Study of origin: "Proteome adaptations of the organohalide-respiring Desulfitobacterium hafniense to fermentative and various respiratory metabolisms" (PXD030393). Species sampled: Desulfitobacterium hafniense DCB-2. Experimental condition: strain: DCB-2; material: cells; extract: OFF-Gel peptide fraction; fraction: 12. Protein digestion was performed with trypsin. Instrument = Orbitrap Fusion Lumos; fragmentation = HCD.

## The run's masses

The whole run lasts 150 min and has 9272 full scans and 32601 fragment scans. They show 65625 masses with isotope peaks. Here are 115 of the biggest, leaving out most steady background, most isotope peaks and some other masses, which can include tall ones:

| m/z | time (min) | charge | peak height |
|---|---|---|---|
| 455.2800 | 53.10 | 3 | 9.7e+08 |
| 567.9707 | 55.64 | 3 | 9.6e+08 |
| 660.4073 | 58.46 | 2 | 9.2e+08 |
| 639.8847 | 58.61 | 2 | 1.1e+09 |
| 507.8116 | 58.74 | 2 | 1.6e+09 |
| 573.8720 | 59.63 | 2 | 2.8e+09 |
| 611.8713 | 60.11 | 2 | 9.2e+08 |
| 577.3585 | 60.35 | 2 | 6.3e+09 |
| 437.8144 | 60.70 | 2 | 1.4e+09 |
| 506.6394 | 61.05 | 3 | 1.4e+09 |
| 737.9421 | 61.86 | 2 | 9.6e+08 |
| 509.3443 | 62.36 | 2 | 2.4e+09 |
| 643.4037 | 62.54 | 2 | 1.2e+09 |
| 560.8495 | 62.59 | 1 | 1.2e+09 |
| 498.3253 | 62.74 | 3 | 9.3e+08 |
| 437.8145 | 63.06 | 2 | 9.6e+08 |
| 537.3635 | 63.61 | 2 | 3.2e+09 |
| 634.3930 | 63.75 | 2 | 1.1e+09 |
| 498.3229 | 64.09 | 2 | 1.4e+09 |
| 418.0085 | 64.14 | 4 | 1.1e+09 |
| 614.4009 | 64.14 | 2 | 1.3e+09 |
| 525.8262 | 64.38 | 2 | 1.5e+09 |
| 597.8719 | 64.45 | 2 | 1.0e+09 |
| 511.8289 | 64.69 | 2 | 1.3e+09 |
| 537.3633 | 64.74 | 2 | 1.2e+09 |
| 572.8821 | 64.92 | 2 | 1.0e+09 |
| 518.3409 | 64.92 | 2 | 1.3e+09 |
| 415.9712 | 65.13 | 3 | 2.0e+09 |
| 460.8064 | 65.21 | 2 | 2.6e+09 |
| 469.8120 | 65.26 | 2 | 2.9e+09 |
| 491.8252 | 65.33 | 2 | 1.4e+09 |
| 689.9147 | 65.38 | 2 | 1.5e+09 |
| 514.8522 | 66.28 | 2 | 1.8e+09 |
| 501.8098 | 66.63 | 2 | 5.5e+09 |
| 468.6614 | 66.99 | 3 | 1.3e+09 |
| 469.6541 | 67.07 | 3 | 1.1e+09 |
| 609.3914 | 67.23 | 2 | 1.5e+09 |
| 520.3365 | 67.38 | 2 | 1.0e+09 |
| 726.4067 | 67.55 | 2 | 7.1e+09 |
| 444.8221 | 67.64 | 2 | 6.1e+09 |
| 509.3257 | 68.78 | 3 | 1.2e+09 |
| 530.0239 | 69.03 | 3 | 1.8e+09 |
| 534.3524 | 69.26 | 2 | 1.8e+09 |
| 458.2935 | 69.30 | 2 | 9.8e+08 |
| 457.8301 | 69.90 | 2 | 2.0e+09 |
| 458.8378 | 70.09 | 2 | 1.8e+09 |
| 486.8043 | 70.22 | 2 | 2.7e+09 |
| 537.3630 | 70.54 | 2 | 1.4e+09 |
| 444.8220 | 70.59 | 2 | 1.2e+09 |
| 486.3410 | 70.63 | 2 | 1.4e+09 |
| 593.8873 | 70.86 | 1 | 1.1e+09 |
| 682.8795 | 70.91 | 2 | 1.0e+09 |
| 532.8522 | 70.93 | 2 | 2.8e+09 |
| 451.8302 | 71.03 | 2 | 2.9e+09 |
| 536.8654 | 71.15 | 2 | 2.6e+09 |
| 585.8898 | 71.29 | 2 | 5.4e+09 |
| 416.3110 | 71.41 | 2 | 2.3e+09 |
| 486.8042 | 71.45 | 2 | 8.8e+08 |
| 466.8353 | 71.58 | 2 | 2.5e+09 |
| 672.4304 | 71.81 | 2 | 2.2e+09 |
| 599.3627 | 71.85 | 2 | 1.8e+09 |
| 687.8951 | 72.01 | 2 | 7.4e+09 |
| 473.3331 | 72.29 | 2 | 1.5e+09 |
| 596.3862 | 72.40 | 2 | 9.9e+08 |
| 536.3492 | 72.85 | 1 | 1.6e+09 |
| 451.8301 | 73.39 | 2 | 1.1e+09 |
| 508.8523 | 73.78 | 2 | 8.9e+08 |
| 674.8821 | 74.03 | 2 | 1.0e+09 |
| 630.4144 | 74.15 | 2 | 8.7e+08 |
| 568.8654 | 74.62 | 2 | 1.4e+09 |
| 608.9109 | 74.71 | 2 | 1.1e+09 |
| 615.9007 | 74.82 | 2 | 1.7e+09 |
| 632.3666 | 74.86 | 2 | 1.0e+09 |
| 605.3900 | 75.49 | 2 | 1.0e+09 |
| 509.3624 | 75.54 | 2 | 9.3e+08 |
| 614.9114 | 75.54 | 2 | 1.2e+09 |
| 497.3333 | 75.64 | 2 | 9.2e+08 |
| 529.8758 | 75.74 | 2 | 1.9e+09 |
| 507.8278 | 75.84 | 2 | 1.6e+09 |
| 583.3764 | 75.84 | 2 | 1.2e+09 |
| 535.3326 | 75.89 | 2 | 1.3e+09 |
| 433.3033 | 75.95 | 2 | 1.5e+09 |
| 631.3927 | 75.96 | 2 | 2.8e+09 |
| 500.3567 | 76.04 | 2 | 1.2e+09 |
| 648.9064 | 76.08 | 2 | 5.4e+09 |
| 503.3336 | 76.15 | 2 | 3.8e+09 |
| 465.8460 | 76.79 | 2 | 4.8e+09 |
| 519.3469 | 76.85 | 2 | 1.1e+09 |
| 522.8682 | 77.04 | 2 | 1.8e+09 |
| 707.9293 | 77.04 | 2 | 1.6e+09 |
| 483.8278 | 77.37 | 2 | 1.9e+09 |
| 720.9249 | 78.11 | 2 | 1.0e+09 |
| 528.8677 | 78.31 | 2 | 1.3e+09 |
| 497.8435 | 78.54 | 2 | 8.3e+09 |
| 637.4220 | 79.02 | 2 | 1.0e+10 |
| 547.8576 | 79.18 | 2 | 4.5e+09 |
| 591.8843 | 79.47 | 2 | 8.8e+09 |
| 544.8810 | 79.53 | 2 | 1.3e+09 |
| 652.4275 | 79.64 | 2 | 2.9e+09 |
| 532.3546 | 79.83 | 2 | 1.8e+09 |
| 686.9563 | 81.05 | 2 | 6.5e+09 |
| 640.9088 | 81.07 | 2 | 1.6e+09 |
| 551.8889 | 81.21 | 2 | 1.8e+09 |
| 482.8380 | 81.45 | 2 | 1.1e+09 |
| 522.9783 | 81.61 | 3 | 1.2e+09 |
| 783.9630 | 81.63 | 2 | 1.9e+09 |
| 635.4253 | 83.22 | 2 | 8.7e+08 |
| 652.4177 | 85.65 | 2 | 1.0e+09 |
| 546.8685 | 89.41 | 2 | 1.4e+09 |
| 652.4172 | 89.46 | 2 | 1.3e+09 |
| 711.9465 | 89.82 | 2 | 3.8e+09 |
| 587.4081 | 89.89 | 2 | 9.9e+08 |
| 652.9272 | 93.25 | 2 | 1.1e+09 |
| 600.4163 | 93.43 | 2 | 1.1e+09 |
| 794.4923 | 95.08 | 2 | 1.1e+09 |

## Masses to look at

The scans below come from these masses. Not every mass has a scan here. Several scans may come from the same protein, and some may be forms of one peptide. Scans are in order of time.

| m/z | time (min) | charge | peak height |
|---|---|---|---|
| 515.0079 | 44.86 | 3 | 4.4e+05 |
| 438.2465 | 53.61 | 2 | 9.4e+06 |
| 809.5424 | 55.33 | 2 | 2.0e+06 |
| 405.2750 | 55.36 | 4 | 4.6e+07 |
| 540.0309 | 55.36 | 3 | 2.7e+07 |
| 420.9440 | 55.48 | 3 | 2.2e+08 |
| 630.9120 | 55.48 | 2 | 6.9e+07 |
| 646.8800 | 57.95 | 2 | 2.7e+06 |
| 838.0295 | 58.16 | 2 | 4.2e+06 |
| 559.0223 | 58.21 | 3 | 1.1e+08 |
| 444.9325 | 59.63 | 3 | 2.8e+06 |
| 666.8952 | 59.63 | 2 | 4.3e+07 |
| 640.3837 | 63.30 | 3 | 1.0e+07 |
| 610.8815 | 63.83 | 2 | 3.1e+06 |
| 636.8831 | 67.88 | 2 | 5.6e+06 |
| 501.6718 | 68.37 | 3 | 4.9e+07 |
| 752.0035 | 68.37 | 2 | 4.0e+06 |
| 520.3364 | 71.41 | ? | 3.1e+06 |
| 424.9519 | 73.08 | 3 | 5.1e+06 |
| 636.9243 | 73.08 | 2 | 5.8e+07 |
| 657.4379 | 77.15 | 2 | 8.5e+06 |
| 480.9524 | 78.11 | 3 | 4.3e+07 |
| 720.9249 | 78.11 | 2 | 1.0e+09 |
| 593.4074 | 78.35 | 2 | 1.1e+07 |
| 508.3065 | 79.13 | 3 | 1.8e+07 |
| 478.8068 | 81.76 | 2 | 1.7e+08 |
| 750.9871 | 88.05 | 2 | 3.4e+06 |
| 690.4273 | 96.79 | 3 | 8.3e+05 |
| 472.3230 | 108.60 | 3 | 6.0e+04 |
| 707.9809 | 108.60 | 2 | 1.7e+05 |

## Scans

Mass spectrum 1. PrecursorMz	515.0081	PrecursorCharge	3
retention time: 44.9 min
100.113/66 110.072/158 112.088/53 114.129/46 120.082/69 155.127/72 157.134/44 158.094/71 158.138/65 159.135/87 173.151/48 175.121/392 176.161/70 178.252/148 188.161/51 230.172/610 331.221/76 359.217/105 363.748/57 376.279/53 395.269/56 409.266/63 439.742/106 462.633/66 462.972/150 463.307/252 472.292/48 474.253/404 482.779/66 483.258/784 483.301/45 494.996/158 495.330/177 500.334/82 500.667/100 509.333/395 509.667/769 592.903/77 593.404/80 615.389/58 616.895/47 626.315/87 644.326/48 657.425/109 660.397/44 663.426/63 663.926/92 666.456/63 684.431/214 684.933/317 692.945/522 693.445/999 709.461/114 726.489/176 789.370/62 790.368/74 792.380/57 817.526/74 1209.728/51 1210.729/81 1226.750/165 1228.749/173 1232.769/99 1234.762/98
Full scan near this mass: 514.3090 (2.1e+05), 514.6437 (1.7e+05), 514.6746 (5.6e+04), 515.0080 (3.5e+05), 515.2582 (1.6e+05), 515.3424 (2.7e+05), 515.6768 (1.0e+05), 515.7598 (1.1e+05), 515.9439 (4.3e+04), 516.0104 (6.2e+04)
Annotation:
175.121	y_1 +R
726.489	y_4 +PPK[+229.1629]
363.748	y_4^2+
592.903	y_6^2+ +TK[+229.1629]
359.217	b_1 +[+229.1629]-E
817.526	b_3 +TK[+229.1629]
409.266	b_3^2+
158.094	y_1-NH3
709.461	y_4-NH3
331.221	a_1
509.333	prec-NH3^3+
112.088	Imm-R-NH3
230.172	intact tag
593.404	y_6^2+ isotope
Best match: [+229.1629]-ETK[+229.1629]PPK[+229.1629]R
How sure: about even
Other contenders: nothing close

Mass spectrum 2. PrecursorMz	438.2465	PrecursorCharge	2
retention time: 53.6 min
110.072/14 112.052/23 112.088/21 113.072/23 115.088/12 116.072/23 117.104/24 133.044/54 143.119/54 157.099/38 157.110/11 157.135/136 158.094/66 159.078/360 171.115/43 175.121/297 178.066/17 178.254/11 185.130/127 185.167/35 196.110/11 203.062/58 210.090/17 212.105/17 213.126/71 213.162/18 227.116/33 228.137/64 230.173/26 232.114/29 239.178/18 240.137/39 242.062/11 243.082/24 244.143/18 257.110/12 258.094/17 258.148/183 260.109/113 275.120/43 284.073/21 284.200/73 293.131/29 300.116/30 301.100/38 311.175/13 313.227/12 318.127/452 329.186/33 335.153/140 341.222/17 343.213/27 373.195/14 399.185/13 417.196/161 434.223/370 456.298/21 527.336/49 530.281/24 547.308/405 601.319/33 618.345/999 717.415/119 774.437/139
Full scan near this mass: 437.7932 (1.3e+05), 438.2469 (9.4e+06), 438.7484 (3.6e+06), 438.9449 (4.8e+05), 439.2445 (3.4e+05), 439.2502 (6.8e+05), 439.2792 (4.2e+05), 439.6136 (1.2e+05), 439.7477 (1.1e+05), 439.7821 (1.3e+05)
Annotation:
175.121	y_1 +R
335.153	y_2 +C[+57.0215]
434.223	y_3 +V
547.308	y_4 +I
618.345	y_5 +A
717.415	y_6 +V
774.437	y_7 +G
159.078	b_2 +TG
258.148	b_3 +V
329.186	b_4 +A
157.110	y_1-H2O
158.094	y_1-NH3
318.127	y_2-NH3
417.196	y_3-NH3
530.281	y_4-NH3
601.319	y_5-NH3
240.137	b_3-H2O
311.175	b_4-H2O
143.119	int VA-CO
157.099	int GV
157.135	int AI-CO
171.115	int VA
185.130	int AI
185.167	int IV-CO
213.162	int IV
228.137	int GVA
232.114	int VC[+57.0215]-CO
260.109	int VC[+57.0215]
284.200	int VAI
341.222	int GVAI
373.195	int IVC[+57.0215]
112.088	Imm-R-NH3
133.044	Imm-C(cam)
Best match: TGVAIVC[+57.0215]R
How sure: almost certain
Other contenders: nothing close

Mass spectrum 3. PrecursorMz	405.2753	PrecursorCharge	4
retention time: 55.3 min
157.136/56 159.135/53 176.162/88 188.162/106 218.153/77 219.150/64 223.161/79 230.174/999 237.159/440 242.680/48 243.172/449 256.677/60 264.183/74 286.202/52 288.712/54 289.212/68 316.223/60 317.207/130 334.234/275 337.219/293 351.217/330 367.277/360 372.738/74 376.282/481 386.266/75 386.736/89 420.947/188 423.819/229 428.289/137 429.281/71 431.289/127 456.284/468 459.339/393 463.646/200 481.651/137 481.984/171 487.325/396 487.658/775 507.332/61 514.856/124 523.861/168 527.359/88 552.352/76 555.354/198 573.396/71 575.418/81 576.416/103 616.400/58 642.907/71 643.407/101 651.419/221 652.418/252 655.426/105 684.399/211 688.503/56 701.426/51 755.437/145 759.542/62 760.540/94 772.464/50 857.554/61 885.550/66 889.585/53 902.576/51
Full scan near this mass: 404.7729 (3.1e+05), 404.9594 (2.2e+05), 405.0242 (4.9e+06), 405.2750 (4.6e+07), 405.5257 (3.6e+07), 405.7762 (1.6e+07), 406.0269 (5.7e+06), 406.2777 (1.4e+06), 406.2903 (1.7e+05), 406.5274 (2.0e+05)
Annotation:
376.282	y_1 +K[+229.1629]
367.277	y_2^2+ +K[+229.1629]
423.819	y_3^2+ +I
459.339	y_4^2+ +A
523.861	y_5^2+ +E
573.396	y_6^2+ +V
317.207	b_1 +[+229.1629]-S
237.159	b_2^2+ +R
701.426	b_4 +VE
351.217	b_4^2+
772.464	b_5 +A
386.736	b_5^2+
885.550	b_6 +I
514.856	y_5-H2O^2+
456.284	b_2-NH3
555.354	b_3-NH3
684.399	b_4-NH3
755.437	b_5-NH3
289.212	a_1
857.554	a_6
230.174	intact tag
Best match: [+229.1629]-SRVEAIK[+229.1629]K[+229.1629]
How sure: almost certain
Other contenders: nothing close

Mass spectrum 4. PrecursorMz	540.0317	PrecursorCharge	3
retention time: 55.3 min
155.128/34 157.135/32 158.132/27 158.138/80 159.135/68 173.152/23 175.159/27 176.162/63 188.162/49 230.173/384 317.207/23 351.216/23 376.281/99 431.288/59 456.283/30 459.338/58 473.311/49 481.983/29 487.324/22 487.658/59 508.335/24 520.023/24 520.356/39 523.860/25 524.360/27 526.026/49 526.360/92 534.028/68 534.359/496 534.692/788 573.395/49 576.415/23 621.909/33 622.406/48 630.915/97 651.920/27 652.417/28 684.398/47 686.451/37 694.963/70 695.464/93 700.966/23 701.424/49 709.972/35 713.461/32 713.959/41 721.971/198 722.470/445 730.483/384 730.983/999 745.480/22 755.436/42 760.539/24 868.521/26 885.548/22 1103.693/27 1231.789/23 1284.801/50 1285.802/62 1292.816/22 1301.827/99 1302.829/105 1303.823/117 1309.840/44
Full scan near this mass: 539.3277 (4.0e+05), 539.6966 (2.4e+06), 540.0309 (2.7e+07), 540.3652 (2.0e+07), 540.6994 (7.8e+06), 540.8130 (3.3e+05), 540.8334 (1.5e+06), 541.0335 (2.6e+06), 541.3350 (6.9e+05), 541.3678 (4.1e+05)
Same neutral mass as scan 3, in a different charge state and at about the same time. Shared peaks include that scan's b_1, b_4, b_4^2+, b_6, y_1, y_4^2+, y_5^2+ and y_6^2+.
Annotation:
376.281	y_1 +K[+229.1629]
459.338	y_4^2+ +AIK[+229.1629]
523.860	y_5^2+ +E
573.395	y_6^2+ +V
317.207	b_1 +[+229.1629]-S
473.311	b_2 +R
701.424	b_4 +VE
351.216	b_4^2+
885.548	b_6 +AI
621.909	b_7^2+ +K[+229.1629]
456.283	b_2-NH3
684.398	b_4-NH3
755.436	b_5-NH3
868.521	b_6-NH3
534.028	prec-H2O^3+
534.359	prec-NH3^3+
230.173	intact tag
524.360	y_5^2+ isotope
534.692	prec-NH3^3+ isotope
622.406	b_7^2+ isotope
Best match: [+229.1629]-SRVEAIK[+229.1629]K[+229.1629]
How sure: almost certain
Other contenders: nothing close

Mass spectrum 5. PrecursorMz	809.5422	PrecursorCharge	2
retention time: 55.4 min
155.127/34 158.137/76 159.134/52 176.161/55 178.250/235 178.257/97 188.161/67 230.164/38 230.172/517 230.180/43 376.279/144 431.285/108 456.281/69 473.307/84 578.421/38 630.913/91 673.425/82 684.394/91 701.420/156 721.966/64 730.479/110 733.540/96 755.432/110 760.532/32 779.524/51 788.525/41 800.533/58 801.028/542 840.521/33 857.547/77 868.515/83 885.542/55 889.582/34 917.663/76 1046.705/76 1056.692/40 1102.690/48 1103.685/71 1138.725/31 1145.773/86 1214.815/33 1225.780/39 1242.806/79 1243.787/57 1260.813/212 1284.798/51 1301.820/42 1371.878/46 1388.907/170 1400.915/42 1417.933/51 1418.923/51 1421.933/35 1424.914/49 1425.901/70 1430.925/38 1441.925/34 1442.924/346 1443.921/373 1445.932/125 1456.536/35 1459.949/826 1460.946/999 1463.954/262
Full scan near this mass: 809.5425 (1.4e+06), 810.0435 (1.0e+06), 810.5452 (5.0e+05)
Same neutral mass as scan 3, at another charge and at about the same time. Recurring here: scan 3's b_4, b_6 and y_1.
Annotation:
376.279	y_1 +K[+229.1629]
733.540	y_2 +K[+229.1629]
917.663	y_4 +AI
1046.705	y_5 +E
1145.773	y_6 +V
473.307	b_2 +[+229.1629]-SR
701.420	b_4 +VE
885.542	b_6 +AI
1242.806	b_7 +K[+229.1629]
456.281	b_2-NH3
684.394	b_4-NH3
755.432	b_5-NH3
868.515	b_6-NH3
1225.780	b_7-NH3
673.425	a_4
857.547	a_6
1214.815	a_7
800.533	prec-H2O^2+
801.028	prec-NH3^2+
230.172	intact tag
Best match: [+229.1629]-SRVEAIK[+229.1629]K[+229.1629]
How sure: almost certain
Other contenders: nothing close

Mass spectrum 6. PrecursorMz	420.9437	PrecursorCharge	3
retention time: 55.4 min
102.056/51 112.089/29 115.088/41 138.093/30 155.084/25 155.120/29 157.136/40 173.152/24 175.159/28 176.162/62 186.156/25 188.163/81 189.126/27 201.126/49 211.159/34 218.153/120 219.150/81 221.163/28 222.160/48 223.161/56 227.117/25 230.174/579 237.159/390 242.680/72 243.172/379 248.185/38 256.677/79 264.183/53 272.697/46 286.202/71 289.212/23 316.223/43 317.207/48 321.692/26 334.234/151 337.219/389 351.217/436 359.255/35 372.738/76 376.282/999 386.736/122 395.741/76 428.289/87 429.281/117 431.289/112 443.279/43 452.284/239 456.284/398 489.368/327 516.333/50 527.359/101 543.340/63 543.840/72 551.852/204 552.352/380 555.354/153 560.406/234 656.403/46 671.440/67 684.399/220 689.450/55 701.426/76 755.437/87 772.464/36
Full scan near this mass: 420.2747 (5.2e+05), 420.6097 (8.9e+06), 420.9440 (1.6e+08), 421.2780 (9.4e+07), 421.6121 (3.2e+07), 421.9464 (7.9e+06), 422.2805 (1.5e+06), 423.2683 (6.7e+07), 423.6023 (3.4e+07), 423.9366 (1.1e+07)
Against scan 5, this peptide measures about 357.26 Da lighter. Shared peaks include scan 5's b_4 and y_1. Shifted by that mass: scan 5's y_4 to 560.406 (y_3 here), y_5 to 689.450 (y_4 here).
Annotation:
376.282	y_1 +K[+229.1629]
489.368	y_2 +I
560.406	y_3 +A
689.450	y_4 +E
317.207	b_1 +[+229.1629]-S
237.159	b_2^2+ +R
701.426	b_4 +VE
351.217	b_4^2+
772.464	b_5 +A
386.736	b_5^2+
443.279	b_6^2+ +I
359.255	y_1-NH3
671.440	y_4-H2O
456.284	b_2-NH3
555.354	b_3-NH3
684.399	b_4-NH3
755.437	b_5-NH3
289.212	a_1
102.056	Imm-E
112.089	Imm-R-NH3
230.174	intact tag
Best match: [+229.1629]-SRVEAIK[+229.1629]
How sure: almost certain
Other contenders: nothing close

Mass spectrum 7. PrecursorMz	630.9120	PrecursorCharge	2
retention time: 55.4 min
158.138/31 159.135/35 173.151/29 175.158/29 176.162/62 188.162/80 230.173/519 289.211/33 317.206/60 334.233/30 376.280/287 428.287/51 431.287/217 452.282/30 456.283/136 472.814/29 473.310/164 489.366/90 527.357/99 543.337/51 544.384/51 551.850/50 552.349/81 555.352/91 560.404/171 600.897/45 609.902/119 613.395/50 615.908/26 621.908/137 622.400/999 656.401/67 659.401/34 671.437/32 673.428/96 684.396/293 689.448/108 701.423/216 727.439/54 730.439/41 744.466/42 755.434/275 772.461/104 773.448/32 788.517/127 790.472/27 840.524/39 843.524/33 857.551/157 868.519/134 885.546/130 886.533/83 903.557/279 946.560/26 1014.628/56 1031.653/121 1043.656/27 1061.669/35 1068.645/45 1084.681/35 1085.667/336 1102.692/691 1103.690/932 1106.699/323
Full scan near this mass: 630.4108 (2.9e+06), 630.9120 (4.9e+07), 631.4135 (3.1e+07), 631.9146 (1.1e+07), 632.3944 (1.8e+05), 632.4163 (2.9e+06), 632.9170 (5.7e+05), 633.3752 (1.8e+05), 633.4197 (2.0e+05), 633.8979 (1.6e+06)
Same neutral mass as scan 6, in a different charge state and at about the same time. Recurring here: that scan's b_1, b_4, b_5, y_1, y_2, y_3 and y_4.
Annotation:
376.280	y_1 +K[+229.1629]
489.366	y_2 +I
560.404	y_3 +A
689.448	y_4 +E
788.517	y_5 +V
472.814	y_6^2+ +R
317.206	b_1 +[+229.1629]-S
473.310	b_2 +R
701.423	b_4 +VE
772.461	b_5 +A
885.546	b_6 +I
671.437	y_4-H2O
456.283	b_2-NH3
555.352	b_3-NH3
684.396	b_4-NH3
755.434	b_5-NH3
868.519	b_6-NH3
289.211	a_1
544.384	a_3
673.428	a_4
744.466	a_5
857.551	a_6
621.908	prec-H2O^2+
622.400	prec-NH3^2+
230.173	intact tag
Best match: [+229.1629]-SRVEAIK[+229.1629]
How sure: almost certain
Other contenders: nothing close

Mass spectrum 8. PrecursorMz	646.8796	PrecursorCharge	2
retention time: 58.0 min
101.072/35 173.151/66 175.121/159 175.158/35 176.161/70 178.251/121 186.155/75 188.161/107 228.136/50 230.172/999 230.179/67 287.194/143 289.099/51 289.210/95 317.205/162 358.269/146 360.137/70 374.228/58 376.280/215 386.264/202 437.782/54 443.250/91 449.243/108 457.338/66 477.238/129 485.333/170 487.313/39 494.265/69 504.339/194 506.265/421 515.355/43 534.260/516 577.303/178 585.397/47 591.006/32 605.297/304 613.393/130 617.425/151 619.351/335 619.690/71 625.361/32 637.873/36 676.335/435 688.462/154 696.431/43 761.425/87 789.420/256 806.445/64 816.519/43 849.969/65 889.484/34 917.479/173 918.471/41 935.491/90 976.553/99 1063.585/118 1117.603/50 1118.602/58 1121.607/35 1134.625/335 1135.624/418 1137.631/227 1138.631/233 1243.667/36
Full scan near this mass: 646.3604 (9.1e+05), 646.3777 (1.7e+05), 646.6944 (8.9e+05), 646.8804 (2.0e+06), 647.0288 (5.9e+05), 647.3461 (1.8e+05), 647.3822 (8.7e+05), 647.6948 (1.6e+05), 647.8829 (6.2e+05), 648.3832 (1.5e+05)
Annotation:
376.280	y_1 +K[+229.1629]
504.339	y_2 +Q
617.425	y_3 +L
688.462	y_4 +A
816.519	y_5 +Q
976.553	y_6 +C[+57.0215]
317.205	b_1 +[+229.1629]-S
477.238	b_2 +C[+57.0215]
605.297	b_3 +Q
676.335	b_4 +A
789.420	b_5 +L
917.479	b_6 +Q
358.269	y_1-H2O
487.313	y_2-NH3
289.210	a_1
449.243	a_2
577.303	a_3
761.425	a_5
889.484	a_6
637.873	prec-H2O^2+
360.137	int C[+57.0215]QA
101.072	Imm-Q
230.172	intact tag
Best match: [+229.1629]-SC[+57.0215]QALQK[+229.1629]
How sure: almost certain
Other contenders: nothing close

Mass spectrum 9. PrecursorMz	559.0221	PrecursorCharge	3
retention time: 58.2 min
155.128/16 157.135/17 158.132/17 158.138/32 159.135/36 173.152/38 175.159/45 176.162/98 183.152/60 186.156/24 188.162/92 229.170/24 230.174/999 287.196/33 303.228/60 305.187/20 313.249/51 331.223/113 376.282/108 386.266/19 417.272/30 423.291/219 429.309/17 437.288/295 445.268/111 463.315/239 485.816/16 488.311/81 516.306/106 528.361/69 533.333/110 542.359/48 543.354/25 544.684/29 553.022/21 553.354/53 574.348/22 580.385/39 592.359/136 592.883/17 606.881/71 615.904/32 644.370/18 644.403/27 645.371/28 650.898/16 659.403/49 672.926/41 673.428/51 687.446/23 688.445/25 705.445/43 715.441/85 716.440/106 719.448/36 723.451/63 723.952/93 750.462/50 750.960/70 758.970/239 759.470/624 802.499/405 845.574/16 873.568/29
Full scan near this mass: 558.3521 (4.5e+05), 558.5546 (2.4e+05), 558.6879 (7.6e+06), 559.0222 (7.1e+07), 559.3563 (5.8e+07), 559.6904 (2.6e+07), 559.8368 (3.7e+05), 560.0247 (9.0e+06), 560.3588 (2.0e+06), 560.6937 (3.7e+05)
Annotation:
376.282	y_1 +K[+229.1629]
463.315	y_2 +S
592.359	y_3 +E
705.445	y_4 +I
802.499	y_5 +P
580.385	y_6^2+ +K[+229.1629]
615.904	y_7^2+ +A
672.926	y_8^2+ +N
331.223	b_1 +[+229.1629]-T
445.268	b_2 +N
516.306	b_3 +A
873.568	b_4 +K[+229.1629]
437.288	b_4^2+
485.816	b_5^2+ +P
542.359	b_6^2+ +I
606.881	b_7^2+ +E
574.348	y_3-H2O
303.228	a_1
417.272	a_2
488.311	a_3
845.574	a_4
553.022	prec-H2O^3+
553.354	prec-NH3^3+
543.354	int NAK[+229.1629]
230.174	intact tag
673.428	y_8^2+ isotope
Best match: [+229.1629]-TNAK[+229.1629]PIESK[+229.1629]
How sure: almost certain
Other contenders: nothing close

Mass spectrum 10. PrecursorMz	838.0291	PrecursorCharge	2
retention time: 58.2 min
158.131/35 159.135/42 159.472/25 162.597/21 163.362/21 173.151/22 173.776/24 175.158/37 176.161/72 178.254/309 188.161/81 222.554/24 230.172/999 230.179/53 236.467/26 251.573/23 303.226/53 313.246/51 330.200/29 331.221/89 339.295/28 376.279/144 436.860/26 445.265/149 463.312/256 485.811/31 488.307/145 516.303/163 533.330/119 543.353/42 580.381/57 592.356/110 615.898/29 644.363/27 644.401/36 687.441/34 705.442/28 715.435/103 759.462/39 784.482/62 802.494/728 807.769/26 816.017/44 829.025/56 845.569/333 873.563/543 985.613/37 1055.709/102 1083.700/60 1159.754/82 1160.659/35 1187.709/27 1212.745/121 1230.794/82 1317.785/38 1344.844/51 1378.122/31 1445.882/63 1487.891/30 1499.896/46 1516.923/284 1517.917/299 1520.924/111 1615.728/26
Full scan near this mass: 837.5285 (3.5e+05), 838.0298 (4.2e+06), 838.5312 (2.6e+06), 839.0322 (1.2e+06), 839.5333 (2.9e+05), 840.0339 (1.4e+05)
Same neutral mass as scan 9, in a different charge state and at about the same time. Shared peaks include that scan's b_5^2+, y_1, y_2, y_3, y_4, y_5, y_6^2+ and y_7^2+.
Annotation:
376.279	y_1 +K[+229.1629]
463.312	y_2 +S
592.356	y_3 +E
705.442	y_4 +I
802.494	y_5 +P
1159.754	y_6 +K[+229.1629]
580.381	y_6^2+
1230.794	y_7 +A
615.898	y_7^2+
1344.844	y_8 +N
331.221	b_1 +[+229.1629]-T
445.265	b_2 +N
516.303	b_3 +A
873.563	b_4 +K[+229.1629]
485.811	b_5^2+ +P
1083.700	b_6 +I
1212.745	b_7 +E
784.482	y_5-H2O
303.226	a_1
488.307	a_3
845.569	a_4
1055.709	a_6
829.025	prec-H2O^2+
543.353	int NAK[+229.1629]
230.172	intact tag
Best match: [+229.1629]-TNAK[+229.1629]PIESK[+229.1629]
How sure: almost certain
Other contenders: nothing close

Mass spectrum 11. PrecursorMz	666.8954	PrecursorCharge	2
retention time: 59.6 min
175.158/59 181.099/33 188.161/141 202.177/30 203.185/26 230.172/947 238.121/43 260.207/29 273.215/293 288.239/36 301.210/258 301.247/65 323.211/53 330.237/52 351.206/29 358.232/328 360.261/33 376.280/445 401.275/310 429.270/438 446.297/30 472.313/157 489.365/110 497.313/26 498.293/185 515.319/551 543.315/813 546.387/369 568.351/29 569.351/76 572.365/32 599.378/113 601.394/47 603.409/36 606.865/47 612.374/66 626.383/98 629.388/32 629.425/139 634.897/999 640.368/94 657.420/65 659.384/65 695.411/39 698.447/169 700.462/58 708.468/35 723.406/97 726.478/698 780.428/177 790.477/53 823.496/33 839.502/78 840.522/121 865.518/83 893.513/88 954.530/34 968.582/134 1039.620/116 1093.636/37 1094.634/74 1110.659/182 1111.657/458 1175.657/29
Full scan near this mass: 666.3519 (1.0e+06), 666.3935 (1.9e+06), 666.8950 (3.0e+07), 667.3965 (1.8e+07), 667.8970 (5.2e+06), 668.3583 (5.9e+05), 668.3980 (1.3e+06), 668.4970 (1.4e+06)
Annotation:
376.280	y_1 +K[+229.1629]
489.365	y_2 +I
546.387	y_3 +G
790.477	y_5 +PM[+15.9949]
301.210	b_1 +[+229.1629]-A
358.232	b_2 +G
429.270	b_3 +A
543.315	b_4 +N
640.368	b_5 +P
629.425	y_4-CH4SO
726.478	y_5-CH4SO
840.522	y_6-CH4SO
968.582	y_8-CH4SO
723.406	b_6-CH4SO
780.428	b_7-CH4SO
893.513	b_8-CH4SO
273.215	a_1
330.237	a_2
401.275	a_3
515.319	a_4
612.374	a_5
634.897	prec-CH4SO^2+
230.172	intact tag
Best match: [+229.1629]-AGANPM[+15.9949]GIK[+229.1629]
How sure: almost certain
Other contenders: nothing close

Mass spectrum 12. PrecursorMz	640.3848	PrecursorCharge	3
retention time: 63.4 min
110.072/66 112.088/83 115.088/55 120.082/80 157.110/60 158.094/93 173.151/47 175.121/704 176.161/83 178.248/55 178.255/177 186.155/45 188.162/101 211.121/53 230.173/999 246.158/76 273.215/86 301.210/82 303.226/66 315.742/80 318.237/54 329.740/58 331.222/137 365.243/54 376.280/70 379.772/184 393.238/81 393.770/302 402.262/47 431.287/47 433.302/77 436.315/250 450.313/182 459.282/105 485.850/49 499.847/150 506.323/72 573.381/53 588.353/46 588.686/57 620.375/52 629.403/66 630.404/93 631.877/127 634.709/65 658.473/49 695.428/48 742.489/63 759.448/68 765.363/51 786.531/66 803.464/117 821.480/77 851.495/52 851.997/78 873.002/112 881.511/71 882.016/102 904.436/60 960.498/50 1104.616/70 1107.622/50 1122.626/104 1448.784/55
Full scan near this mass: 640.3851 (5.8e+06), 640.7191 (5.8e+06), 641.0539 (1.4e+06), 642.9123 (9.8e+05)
Annotation:
175.121	y_1 +R
331.222	y_2 +R
402.262	y_3 +A
301.210	b_1 +[+229.1629]-A
658.473	b_2 +K[+229.1629]
329.740	b_2^2+
786.531	b_3 +Q
393.770	b_3^2+
450.313	b_4^2+ +I
499.847	b_5^2+ +V
573.381	b_6^2+ +F
630.404	b_7^2+ +N
759.448	b_9^2+ +EE
157.110	y_1-H2O
158.094	y_1-NH3
904.436	y_7-NH3
273.215	a_1
634.709	prec-NH3^3+
112.088	Imm-R-NH3
120.082	Imm-F
230.173	intact tag
Best match: [+229.1629]-AK[+229.1629]QIVFNEEARR
How sure: almost certain
Other contenders: nothing close

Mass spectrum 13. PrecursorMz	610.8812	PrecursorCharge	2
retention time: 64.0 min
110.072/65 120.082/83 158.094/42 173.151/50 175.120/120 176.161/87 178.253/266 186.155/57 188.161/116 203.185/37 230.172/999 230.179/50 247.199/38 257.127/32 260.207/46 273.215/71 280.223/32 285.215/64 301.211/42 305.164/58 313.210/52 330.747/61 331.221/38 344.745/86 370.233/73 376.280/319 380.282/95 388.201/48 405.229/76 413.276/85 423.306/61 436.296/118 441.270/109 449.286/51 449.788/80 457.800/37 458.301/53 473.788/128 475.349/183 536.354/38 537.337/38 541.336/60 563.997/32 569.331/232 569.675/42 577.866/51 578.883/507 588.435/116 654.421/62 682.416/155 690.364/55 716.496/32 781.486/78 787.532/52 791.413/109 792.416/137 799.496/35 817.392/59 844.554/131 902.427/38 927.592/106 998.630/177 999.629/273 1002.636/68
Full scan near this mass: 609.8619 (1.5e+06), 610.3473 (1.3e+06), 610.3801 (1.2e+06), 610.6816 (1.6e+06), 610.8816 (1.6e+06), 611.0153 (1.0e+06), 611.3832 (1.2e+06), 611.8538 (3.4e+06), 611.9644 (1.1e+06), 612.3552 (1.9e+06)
Annotation:
376.280	y_1 +K[+229.1629]
475.349	y_2 +V
588.435	y_3 +L
716.496	y_4 +Q
787.532	y_5 +A
844.554	y_6 +G
370.233	b_2-CH4SO
441.270	b_3-CH4SO
569.331	b_4-CH4SO
682.416	b_5-CH4SO
781.486	b_6-CH4SO
578.883	prec-CH4SO^2+
230.172	intact tag
Best match: [+229.1629]-M[+15.9949]GAQLVK[+229.1629]
How sure: highly likely
Other contenders: nothing close

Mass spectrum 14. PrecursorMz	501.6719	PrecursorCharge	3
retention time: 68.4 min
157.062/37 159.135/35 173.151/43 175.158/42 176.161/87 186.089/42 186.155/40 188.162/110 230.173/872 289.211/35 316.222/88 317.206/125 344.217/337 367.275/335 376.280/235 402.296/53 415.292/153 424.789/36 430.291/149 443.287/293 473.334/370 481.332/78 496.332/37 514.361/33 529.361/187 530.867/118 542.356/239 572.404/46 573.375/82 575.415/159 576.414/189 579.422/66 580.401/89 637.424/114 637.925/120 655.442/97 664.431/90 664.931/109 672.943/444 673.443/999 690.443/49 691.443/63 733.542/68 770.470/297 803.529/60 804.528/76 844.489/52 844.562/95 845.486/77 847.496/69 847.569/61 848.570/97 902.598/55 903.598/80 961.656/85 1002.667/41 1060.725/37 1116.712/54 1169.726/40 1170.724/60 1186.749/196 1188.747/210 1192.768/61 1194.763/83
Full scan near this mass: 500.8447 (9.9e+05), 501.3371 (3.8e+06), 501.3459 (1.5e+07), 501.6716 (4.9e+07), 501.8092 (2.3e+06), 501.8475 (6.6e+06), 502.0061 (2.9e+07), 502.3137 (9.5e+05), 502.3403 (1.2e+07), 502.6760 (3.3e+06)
Annotation:
376.280	y_1 +K[+229.1629]
733.542	y_2 +K[+229.1629]
367.275	y_2^2+
848.570	y_3 +D
424.789	y_3^2+
961.656	y_4 +L
481.332	y_4^2+
1060.725	y_5 +V
530.867	y_5^2+
580.401	y_6^2+ +V
344.217	b_1 +[+229.1629]-N
443.287	b_2 +V
542.356	b_3 +V
655.442	b_4 +L
770.470	b_5 +D
316.222	a_1
415.292	a_2
514.361	a_3
230.173	intact tag
Best match: [+229.1629]-NVVLDK[+229.1629]K[+229.1629]
How sure: almost certain
Other contenders: nothing close

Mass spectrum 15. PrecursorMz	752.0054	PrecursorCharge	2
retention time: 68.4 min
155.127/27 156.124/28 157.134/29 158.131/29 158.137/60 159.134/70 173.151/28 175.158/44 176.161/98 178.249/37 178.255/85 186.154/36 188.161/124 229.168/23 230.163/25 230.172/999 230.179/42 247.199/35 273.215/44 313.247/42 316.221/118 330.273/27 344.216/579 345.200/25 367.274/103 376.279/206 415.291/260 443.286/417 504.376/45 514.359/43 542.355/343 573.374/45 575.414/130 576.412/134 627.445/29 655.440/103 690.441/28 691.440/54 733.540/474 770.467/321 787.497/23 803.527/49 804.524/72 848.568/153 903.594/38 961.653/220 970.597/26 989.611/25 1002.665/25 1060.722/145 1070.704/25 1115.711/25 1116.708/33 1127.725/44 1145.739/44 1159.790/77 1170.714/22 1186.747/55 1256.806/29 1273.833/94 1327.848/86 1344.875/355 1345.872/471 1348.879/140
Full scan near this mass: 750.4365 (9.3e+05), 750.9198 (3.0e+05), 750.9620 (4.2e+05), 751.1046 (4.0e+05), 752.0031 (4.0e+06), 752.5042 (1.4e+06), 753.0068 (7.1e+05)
The same neutral mass as scan 14, at another charge and at about the same time. Shared peaks include scan 14's b_3, b_4, b_5, y_1, y_2, y_3, y_4 and y_5.
Annotation:
376.279	y_1 +K[+229.1629]
733.540	y_2 +K[+229.1629]
848.568	y_3 +D
961.653	y_4 +L
1060.722	y_5 +V
1159.790	y_6 +V
344.216	b_1 +[+229.1629]-N
443.286	b_2 +V
542.355	b_3 +V
655.440	b_4 +L
770.467	b_5 +D
1127.725	b_6 +K[+229.1629]
316.221	a_1
415.291	a_2
514.359	a_3
627.445	a_4
230.172	intact tag
Best match: [+229.1629]-NVVLDK[+229.1629]K[+229.1629]
How sure: almost certain
Other contenders: nothing close

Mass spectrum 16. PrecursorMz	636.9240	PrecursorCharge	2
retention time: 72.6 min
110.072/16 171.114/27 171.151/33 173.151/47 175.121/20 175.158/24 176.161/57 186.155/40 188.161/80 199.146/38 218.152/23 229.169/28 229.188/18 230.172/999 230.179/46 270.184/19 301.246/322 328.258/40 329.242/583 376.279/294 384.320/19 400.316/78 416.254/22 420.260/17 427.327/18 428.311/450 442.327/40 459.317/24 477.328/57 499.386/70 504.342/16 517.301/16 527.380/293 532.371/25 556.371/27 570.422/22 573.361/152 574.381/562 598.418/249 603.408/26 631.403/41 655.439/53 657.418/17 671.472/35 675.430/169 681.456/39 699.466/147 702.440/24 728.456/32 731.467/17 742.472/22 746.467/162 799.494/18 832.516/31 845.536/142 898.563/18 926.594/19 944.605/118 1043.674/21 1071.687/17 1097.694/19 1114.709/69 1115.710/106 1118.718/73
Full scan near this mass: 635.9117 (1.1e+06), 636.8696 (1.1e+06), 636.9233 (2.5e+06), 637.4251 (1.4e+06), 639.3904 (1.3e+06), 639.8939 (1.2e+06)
Annotation:
376.279	y_1 +K[+229.1629]
477.328	y_2 +T
574.381	y_3 +P
675.430	y_4 +T
746.467	y_5 +A
845.536	y_6 +V
944.605	y_7 +V
329.242	b_1 +[+229.1629]-V
428.311	b_2 +V
527.380	b_3 +V
598.418	b_4 +A
699.466	b_5 +T
459.317	y_2-H2O
556.371	y_3-H2O
657.418	y_4-H2O
728.456	y_5-H2O
926.594	y_7-H2O
681.456	b_5-H2O
301.246	a_1
400.316	a_2
499.386	a_3
570.422	a_4
671.472	a_5
171.114	int VA
171.151	int VV-CO
199.146	int VV
270.184	int VVA
230.172	intact tag
Best match: [+229.1629]-VVVATPTK[+229.1629]
How sure: almost certain
Other contenders: nothing close

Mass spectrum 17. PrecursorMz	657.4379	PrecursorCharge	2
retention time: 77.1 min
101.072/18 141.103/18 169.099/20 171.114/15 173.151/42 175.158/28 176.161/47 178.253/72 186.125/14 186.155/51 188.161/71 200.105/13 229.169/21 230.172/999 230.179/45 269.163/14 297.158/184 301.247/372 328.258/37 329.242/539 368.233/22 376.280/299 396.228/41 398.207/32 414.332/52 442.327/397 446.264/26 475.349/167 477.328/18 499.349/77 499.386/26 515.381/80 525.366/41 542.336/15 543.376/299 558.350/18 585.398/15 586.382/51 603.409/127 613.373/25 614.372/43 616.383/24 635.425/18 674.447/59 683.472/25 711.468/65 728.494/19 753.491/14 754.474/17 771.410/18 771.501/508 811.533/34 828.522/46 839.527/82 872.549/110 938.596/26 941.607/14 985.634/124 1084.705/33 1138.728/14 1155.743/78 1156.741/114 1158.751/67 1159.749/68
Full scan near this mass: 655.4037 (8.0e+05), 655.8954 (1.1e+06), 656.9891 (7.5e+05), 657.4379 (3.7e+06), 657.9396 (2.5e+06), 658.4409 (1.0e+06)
Annotation:
376.280	y_1 +K[+229.1629]
475.349	y_2 +V
603.409	y_3 +Q
674.447	y_4 +A
771.501	y_5 +P
872.549	y_6 +T
985.634	y_7 +L
329.242	b_1 +[+229.1629]-V
442.327	b_2 +L
543.376	b_3 +T
711.468	b_5 +PA
839.527	b_6 +Q
938.596	b_7 +V
585.398	y_3-H2O
586.382	y_3-NH3
754.474	y_5-NH3
525.366	b_3-H2O
301.247	a_1
414.332	a_2
515.381	a_3
683.472	a_5
811.533	a_6
141.103	int PA-CO
169.099	int PA
200.105	int AQ
297.158	int PAQ
396.228	int PAQV
398.207	int TPAQ
101.072	Imm-Q
230.172	intact tag
Best match: [+229.1629]-VLTPAQVK[+229.1629]
How sure: almost certain
Other contenders: nothing close

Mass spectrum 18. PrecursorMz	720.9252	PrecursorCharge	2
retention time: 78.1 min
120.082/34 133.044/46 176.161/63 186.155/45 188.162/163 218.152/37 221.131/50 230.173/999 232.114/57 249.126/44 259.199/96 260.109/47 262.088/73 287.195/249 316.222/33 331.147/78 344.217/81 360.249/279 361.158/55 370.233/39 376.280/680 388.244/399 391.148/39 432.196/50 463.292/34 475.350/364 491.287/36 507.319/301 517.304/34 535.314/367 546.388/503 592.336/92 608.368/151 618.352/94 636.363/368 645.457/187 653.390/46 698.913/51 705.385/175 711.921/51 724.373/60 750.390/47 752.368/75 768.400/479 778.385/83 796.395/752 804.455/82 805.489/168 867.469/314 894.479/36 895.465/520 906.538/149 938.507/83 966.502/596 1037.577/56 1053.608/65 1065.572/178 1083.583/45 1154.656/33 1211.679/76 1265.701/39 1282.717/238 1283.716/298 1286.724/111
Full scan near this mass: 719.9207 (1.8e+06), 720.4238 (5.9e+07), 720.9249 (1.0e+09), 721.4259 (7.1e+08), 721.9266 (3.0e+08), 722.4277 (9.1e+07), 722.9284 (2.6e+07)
Annotation:
376.280	y_1 +K[+229.1629]
475.350	y_2 +V
546.388	y_3 +A
645.457	y_4 +V
805.489	y_5 +C[+57.0215]
906.538	y_6 +T
1053.608	y_7 +F
1154.656	y_8 +T
287.195	b_1 +[+229.1629]-G
388.244	b_2 +T
535.314	b_3 +F
636.363	b_4 +T
796.395	b_5 +C[+57.0215]
895.465	b_6 +V
966.502	b_7 +A
1065.572	b_8 +V
370.233	b_2-H2O
517.304	b_3-H2O
618.352	b_4-H2O
778.385	b_5-H2O
259.199	a_1
360.249	a_2
507.319	a_3
608.368	a_4
768.400	a_5
867.469	a_6
938.507	a_7
1037.577	a_8
711.921	prec-H2O^2+
221.131	int TF-CO
232.114	int C[+57.0215]V-CO
249.126	int TF
260.109	int C[+57.0215]V
262.088	int TC[+57.0215]
331.147	int C[+57.0215]VA
361.158	int TC[+57.0215]V
432.196	int TC[+57.0215]VA
120.082	Imm-F
133.044	Imm-C(cam)
230.173	intact tag
Best match: [+229.1629]-GTFTC[+57.0215]VAVK[+229.1629]
How sure: almost certain
Other contenders: nothing close

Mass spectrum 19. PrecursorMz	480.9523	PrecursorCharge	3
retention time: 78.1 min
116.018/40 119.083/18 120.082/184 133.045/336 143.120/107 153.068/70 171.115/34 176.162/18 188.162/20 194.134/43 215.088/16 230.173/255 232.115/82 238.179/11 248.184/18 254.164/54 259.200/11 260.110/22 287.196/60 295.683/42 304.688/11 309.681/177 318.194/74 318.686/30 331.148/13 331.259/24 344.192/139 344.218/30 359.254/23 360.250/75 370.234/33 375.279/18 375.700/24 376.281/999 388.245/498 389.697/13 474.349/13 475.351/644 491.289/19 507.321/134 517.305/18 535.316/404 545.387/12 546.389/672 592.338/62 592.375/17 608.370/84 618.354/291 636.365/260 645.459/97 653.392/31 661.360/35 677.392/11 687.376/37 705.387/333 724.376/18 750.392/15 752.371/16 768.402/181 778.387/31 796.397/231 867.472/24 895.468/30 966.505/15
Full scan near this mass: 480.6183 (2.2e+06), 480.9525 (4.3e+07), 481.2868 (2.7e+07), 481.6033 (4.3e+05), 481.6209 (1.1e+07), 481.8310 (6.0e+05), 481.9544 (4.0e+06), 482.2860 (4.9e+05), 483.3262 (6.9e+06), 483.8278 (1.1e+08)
The same neutral mass as scan 18, in a different charge state and at about the same time. Recurring here: that scan's b_4, b_5, b_6, b_7, y_1, y_2, y_3 and y_4.
Annotation:
376.281	y_1 +K[+229.1629]
475.351	y_2 +V
238.179	y_2^2+
546.389	y_3 +A
645.459	y_4 +V
287.196	b_1 +[+229.1629]-G
388.245	b_2 +T
535.316	b_3 +F
636.365	b_4 +T
796.397	b_5 +C[+57.0215]
895.468	b_6 +V
966.505	b_7 +A
359.254	y_1-NH3
370.234	b_2-H2O
517.305	b_3-H2O
618.354	b_4-H2O
778.387	b_5-H2O
259.200	a_1
360.250	a_2
507.321	a_3
608.370	a_4
768.402	a_5
867.472	a_6
143.120	int VA-CO
171.115	int VA
232.115	int C[+57.0215]V-CO
260.110	int C[+57.0215]V
331.148	int C[+57.0215]VA
120.082	Imm-F
133.045	Imm-C(cam)
230.173	intact tag
Best match: [+229.1629]-GTFTC[+57.0215]VAVK[+229.1629]
How sure: almost certain
Other contenders: nothing close

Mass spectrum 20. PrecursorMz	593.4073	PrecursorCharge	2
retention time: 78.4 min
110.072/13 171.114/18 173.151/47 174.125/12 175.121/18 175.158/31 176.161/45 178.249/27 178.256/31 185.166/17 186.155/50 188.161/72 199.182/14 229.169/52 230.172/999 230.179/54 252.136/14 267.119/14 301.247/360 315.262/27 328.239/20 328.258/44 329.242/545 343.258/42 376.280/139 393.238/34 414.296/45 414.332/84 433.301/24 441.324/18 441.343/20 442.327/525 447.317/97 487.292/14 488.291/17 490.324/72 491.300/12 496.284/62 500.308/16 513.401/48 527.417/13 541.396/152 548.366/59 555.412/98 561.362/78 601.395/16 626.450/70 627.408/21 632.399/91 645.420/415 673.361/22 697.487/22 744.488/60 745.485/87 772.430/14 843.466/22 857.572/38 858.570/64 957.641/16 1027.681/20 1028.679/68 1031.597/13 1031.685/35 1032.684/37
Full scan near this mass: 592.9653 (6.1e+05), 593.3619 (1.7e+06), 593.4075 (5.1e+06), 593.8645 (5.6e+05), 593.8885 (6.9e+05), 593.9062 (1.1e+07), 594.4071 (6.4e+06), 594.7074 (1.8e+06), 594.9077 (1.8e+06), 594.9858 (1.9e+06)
Annotation:
376.280	y_1 +K[+229.1629]
447.317	y_2 +A
548.366	y_3 +T
645.420	y_4 +P
744.488	y_5 +V
857.572	y_6 +L
329.242	b_1 +[+229.1629]-V
442.327	b_2 +L
541.396	b_3 +V
627.408	y_4-H2O
301.247	a_1
414.332	a_2
513.401	a_3
230.172	intact tag
Best match: [+229.1629]-VLVPTAK[+229.1629]
How sure: almost certain
Other contenders: nothing close
Likely co-fragmented peptide: [+229.1629]-VILAAGGK[+229.1629], 2+, precursor 593.91. Ions: y_2 433.301, y_3 490.324, b_3 555.412, y_4 561.362, b_4 626.450, y_5 632.399, b_5 697.487, y_6 745.485, y_7 858.570

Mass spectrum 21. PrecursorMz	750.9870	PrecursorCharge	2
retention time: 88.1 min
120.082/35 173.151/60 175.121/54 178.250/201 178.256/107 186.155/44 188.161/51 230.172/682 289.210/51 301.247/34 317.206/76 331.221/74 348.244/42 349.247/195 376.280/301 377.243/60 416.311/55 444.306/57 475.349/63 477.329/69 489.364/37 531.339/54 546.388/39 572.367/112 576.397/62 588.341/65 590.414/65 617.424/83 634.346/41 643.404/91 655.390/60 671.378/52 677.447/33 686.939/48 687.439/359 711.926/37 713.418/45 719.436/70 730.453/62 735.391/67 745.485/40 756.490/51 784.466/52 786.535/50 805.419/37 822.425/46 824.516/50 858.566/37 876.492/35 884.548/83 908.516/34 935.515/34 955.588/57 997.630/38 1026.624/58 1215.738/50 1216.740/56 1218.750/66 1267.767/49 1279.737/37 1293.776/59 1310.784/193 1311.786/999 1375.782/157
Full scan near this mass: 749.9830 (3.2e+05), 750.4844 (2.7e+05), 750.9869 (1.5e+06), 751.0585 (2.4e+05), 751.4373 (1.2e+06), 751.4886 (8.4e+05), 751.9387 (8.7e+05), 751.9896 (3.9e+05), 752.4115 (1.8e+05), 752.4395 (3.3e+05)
Annotation:
376.280	y_1 +K[+229.1629]
475.349	y_2 +V
546.388	y_3 +A
617.424	y_4 +A
745.485	y_5 +Q
858.566	y_6 +L
331.221	b_1 +[+229.1629]-T
444.306	b_2 +I
572.367	b_3 +Q
643.404	b_4 +A
756.490	b_5 +L
884.548	b_6 +Q
955.588	b_7 +A
1026.624	b_8 +A
416.311	a_2
230.172	intact tag
Best match: [+229.1629]-TIQALQAAVK[+229.1629]
How sure: almost certain
Other contenders: nothing close

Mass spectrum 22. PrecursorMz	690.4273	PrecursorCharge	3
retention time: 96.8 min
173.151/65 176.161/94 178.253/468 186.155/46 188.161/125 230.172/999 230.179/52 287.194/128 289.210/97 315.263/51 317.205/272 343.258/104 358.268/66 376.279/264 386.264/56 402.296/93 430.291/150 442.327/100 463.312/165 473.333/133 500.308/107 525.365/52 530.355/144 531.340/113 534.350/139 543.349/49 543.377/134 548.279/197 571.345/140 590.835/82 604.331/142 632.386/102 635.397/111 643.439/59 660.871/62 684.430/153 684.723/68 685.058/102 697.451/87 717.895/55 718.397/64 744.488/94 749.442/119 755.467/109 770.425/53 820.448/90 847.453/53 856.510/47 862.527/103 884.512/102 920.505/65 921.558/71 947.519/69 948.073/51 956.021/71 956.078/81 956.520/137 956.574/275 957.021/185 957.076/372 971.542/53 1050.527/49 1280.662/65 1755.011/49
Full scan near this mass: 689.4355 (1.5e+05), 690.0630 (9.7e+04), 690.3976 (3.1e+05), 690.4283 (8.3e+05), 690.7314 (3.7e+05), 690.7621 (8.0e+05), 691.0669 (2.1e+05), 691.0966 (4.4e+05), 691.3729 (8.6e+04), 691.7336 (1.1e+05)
Annotation:
376.279	y_1 +K[+229.1629]
473.333	y_2 +P
530.355	y_3 +G
643.439	y_4 +L
744.488	y_5 +T
287.194	b_1 +[+229.1629]-G
386.264	b_2 +V
500.308	b_3 +N
571.345	b_4 +A
684.430	b_5 +L
755.467	b_6 +A
884.512	b_7 +E
971.542	b_8 +S
358.268	a_2
543.349	a_4
230.172	intact tag
Best match: [+229.1629]-GVNALAESVRVTLGPK[+229.1629]
How sure: almost certain
Other contenders: nothing close

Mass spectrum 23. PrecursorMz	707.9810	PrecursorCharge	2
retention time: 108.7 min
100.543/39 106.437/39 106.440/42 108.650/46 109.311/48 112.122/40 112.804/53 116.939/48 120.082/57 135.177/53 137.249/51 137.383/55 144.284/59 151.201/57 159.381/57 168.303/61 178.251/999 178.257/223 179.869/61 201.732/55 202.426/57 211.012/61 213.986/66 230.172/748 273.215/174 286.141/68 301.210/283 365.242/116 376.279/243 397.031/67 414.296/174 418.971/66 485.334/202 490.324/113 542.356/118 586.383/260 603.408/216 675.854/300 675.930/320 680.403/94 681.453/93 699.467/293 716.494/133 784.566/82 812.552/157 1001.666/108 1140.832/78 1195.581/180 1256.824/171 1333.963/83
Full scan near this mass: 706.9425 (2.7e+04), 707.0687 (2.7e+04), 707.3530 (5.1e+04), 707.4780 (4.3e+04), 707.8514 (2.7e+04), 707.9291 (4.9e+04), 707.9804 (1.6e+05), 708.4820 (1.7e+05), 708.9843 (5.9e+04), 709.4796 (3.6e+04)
Annotation:
376.279	y_1 +K[+229.1629]
490.324	y_2 +N
603.408	y_3 +L
716.494	y_4 +I
1001.666	y_7 +ATL
301.210	b_1 +[+229.1629]-A
414.296	b_2 +L
485.334	b_3 +A
586.383	b_4 +T
699.467	b_5 +L
812.552	b_6 +I
681.453	b_5-H2O
273.215	a_1
230.172	intact tag
Best match: [+229.1629]-ALATLILNK[+229.1629]
How sure: almost certain
Other contenders: nothing close

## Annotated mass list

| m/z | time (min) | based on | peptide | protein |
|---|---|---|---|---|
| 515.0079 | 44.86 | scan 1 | [+229.1629]-ETK[+229.1629]PPK[+229.1629]R (uncertain) | DNA topoisomerase (B8G1K2), if the peptide is right |
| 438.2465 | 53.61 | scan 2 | TGVAIVC[+57.0215]R | groEL |
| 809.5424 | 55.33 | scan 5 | [+229.1629]-SRVEAIK[+229.1629]K[+229.1629] | groEL |
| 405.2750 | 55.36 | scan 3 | [+229.1629]-SRVEAIK[+229.1629]K[+229.1629] | groEL |
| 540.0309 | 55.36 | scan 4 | [+229.1629]-SRVEAIK[+229.1629]K[+229.1629] | groEL |
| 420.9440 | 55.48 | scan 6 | [+229.1629]-SRVEAIK[+229.1629] | groEL |
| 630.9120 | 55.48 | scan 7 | [+229.1629]-SRVEAIK[+229.1629] | groEL |
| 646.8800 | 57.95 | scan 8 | [+229.1629]-SC[+57.0215]QALQK[+229.1629] | DNA topoisomerase (B8G1K2) |
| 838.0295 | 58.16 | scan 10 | [+229.1629]-TNAK[+229.1629]PIESK[+229.1629] | groEL |
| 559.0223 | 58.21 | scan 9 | [+229.1629]-TNAK[+229.1629]PIESK[+229.1629] | groEL |
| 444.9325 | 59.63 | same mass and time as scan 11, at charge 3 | [+229.1629]-AGANPM[+15.9949]GIK[+229.1629] | groEL |
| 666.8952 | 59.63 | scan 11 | [+229.1629]-AGANPM[+15.9949]GIK[+229.1629] | groEL |
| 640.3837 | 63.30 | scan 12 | [+229.1629]-AK[+229.1629]QIVFNEEARR | groEL |
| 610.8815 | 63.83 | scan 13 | [+229.1629]-M[+15.9949]GAQLVK[+229.1629] | groEL |
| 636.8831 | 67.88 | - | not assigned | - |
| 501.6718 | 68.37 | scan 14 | [+229.1629]-NVVLDK[+229.1629]K[+229.1629] | groEL |
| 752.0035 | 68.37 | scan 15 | [+229.1629]-NVVLDK[+229.1629]K[+229.1629] | groEL |
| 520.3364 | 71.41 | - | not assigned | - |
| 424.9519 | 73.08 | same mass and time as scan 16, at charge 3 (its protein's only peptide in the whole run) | [+229.1629]-VVVATPTK[+229.1629] | dnaJ (rests on one peptide) |
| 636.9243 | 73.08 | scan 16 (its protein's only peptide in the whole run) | [+229.1629]-VVVATPTK[+229.1629] | dnaJ (rests on one peptide) |
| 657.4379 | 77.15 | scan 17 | [+229.1629]-VLTPAQVK[+229.1629] | DNA topoisomerase (B8G1K2) |
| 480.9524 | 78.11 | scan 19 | [+229.1629]-GTFTC[+57.0215]VAVK[+229.1629] | groEL |
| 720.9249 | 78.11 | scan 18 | [+229.1629]-GTFTC[+57.0215]VAVK[+229.1629] | groEL |
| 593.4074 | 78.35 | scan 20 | [+229.1629]-VLVPTAK[+229.1629] | DNA topoisomerase (B8G1K2) |
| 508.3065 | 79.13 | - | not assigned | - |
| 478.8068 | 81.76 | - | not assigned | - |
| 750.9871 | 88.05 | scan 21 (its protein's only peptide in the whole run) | [+229.1629]-TIQALQAAVK[+229.1629] | Periplasmic solute binding protein (B8FXZ4) (rests on one peptide) |
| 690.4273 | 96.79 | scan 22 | [+229.1629]-GVNALAESVRVTLGPK[+229.1629] | groEL |
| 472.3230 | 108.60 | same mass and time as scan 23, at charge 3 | [+229.1629]-ALATLILNK[+229.1629] | groEL |
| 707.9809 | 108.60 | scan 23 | [+229.1629]-ALATLILNK[+229.1629] | groEL |

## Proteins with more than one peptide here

- Scans 2, 3, 4, 5, 6, 7, 9, 10, 11, 12, 13, 14, 15, 18, 19, 22 and 23: 11 peptides of Chaperonin GroEL (groEL, B8FNT7). These scans cover residues 2-13, 18-33, 36-42, 68-74, 108-116, 132-140, 256-264, 267-275, 342-349 and 435-442 of its 544 residues.
- Scans 8, 17 and 20: 3 peptides of DNA topoisomerase (Dhaf_3236, B8G1K2). These scans cover residues 486-492, 555-561 and 721-728 of its 777 residues. Scan 1 may belong here too.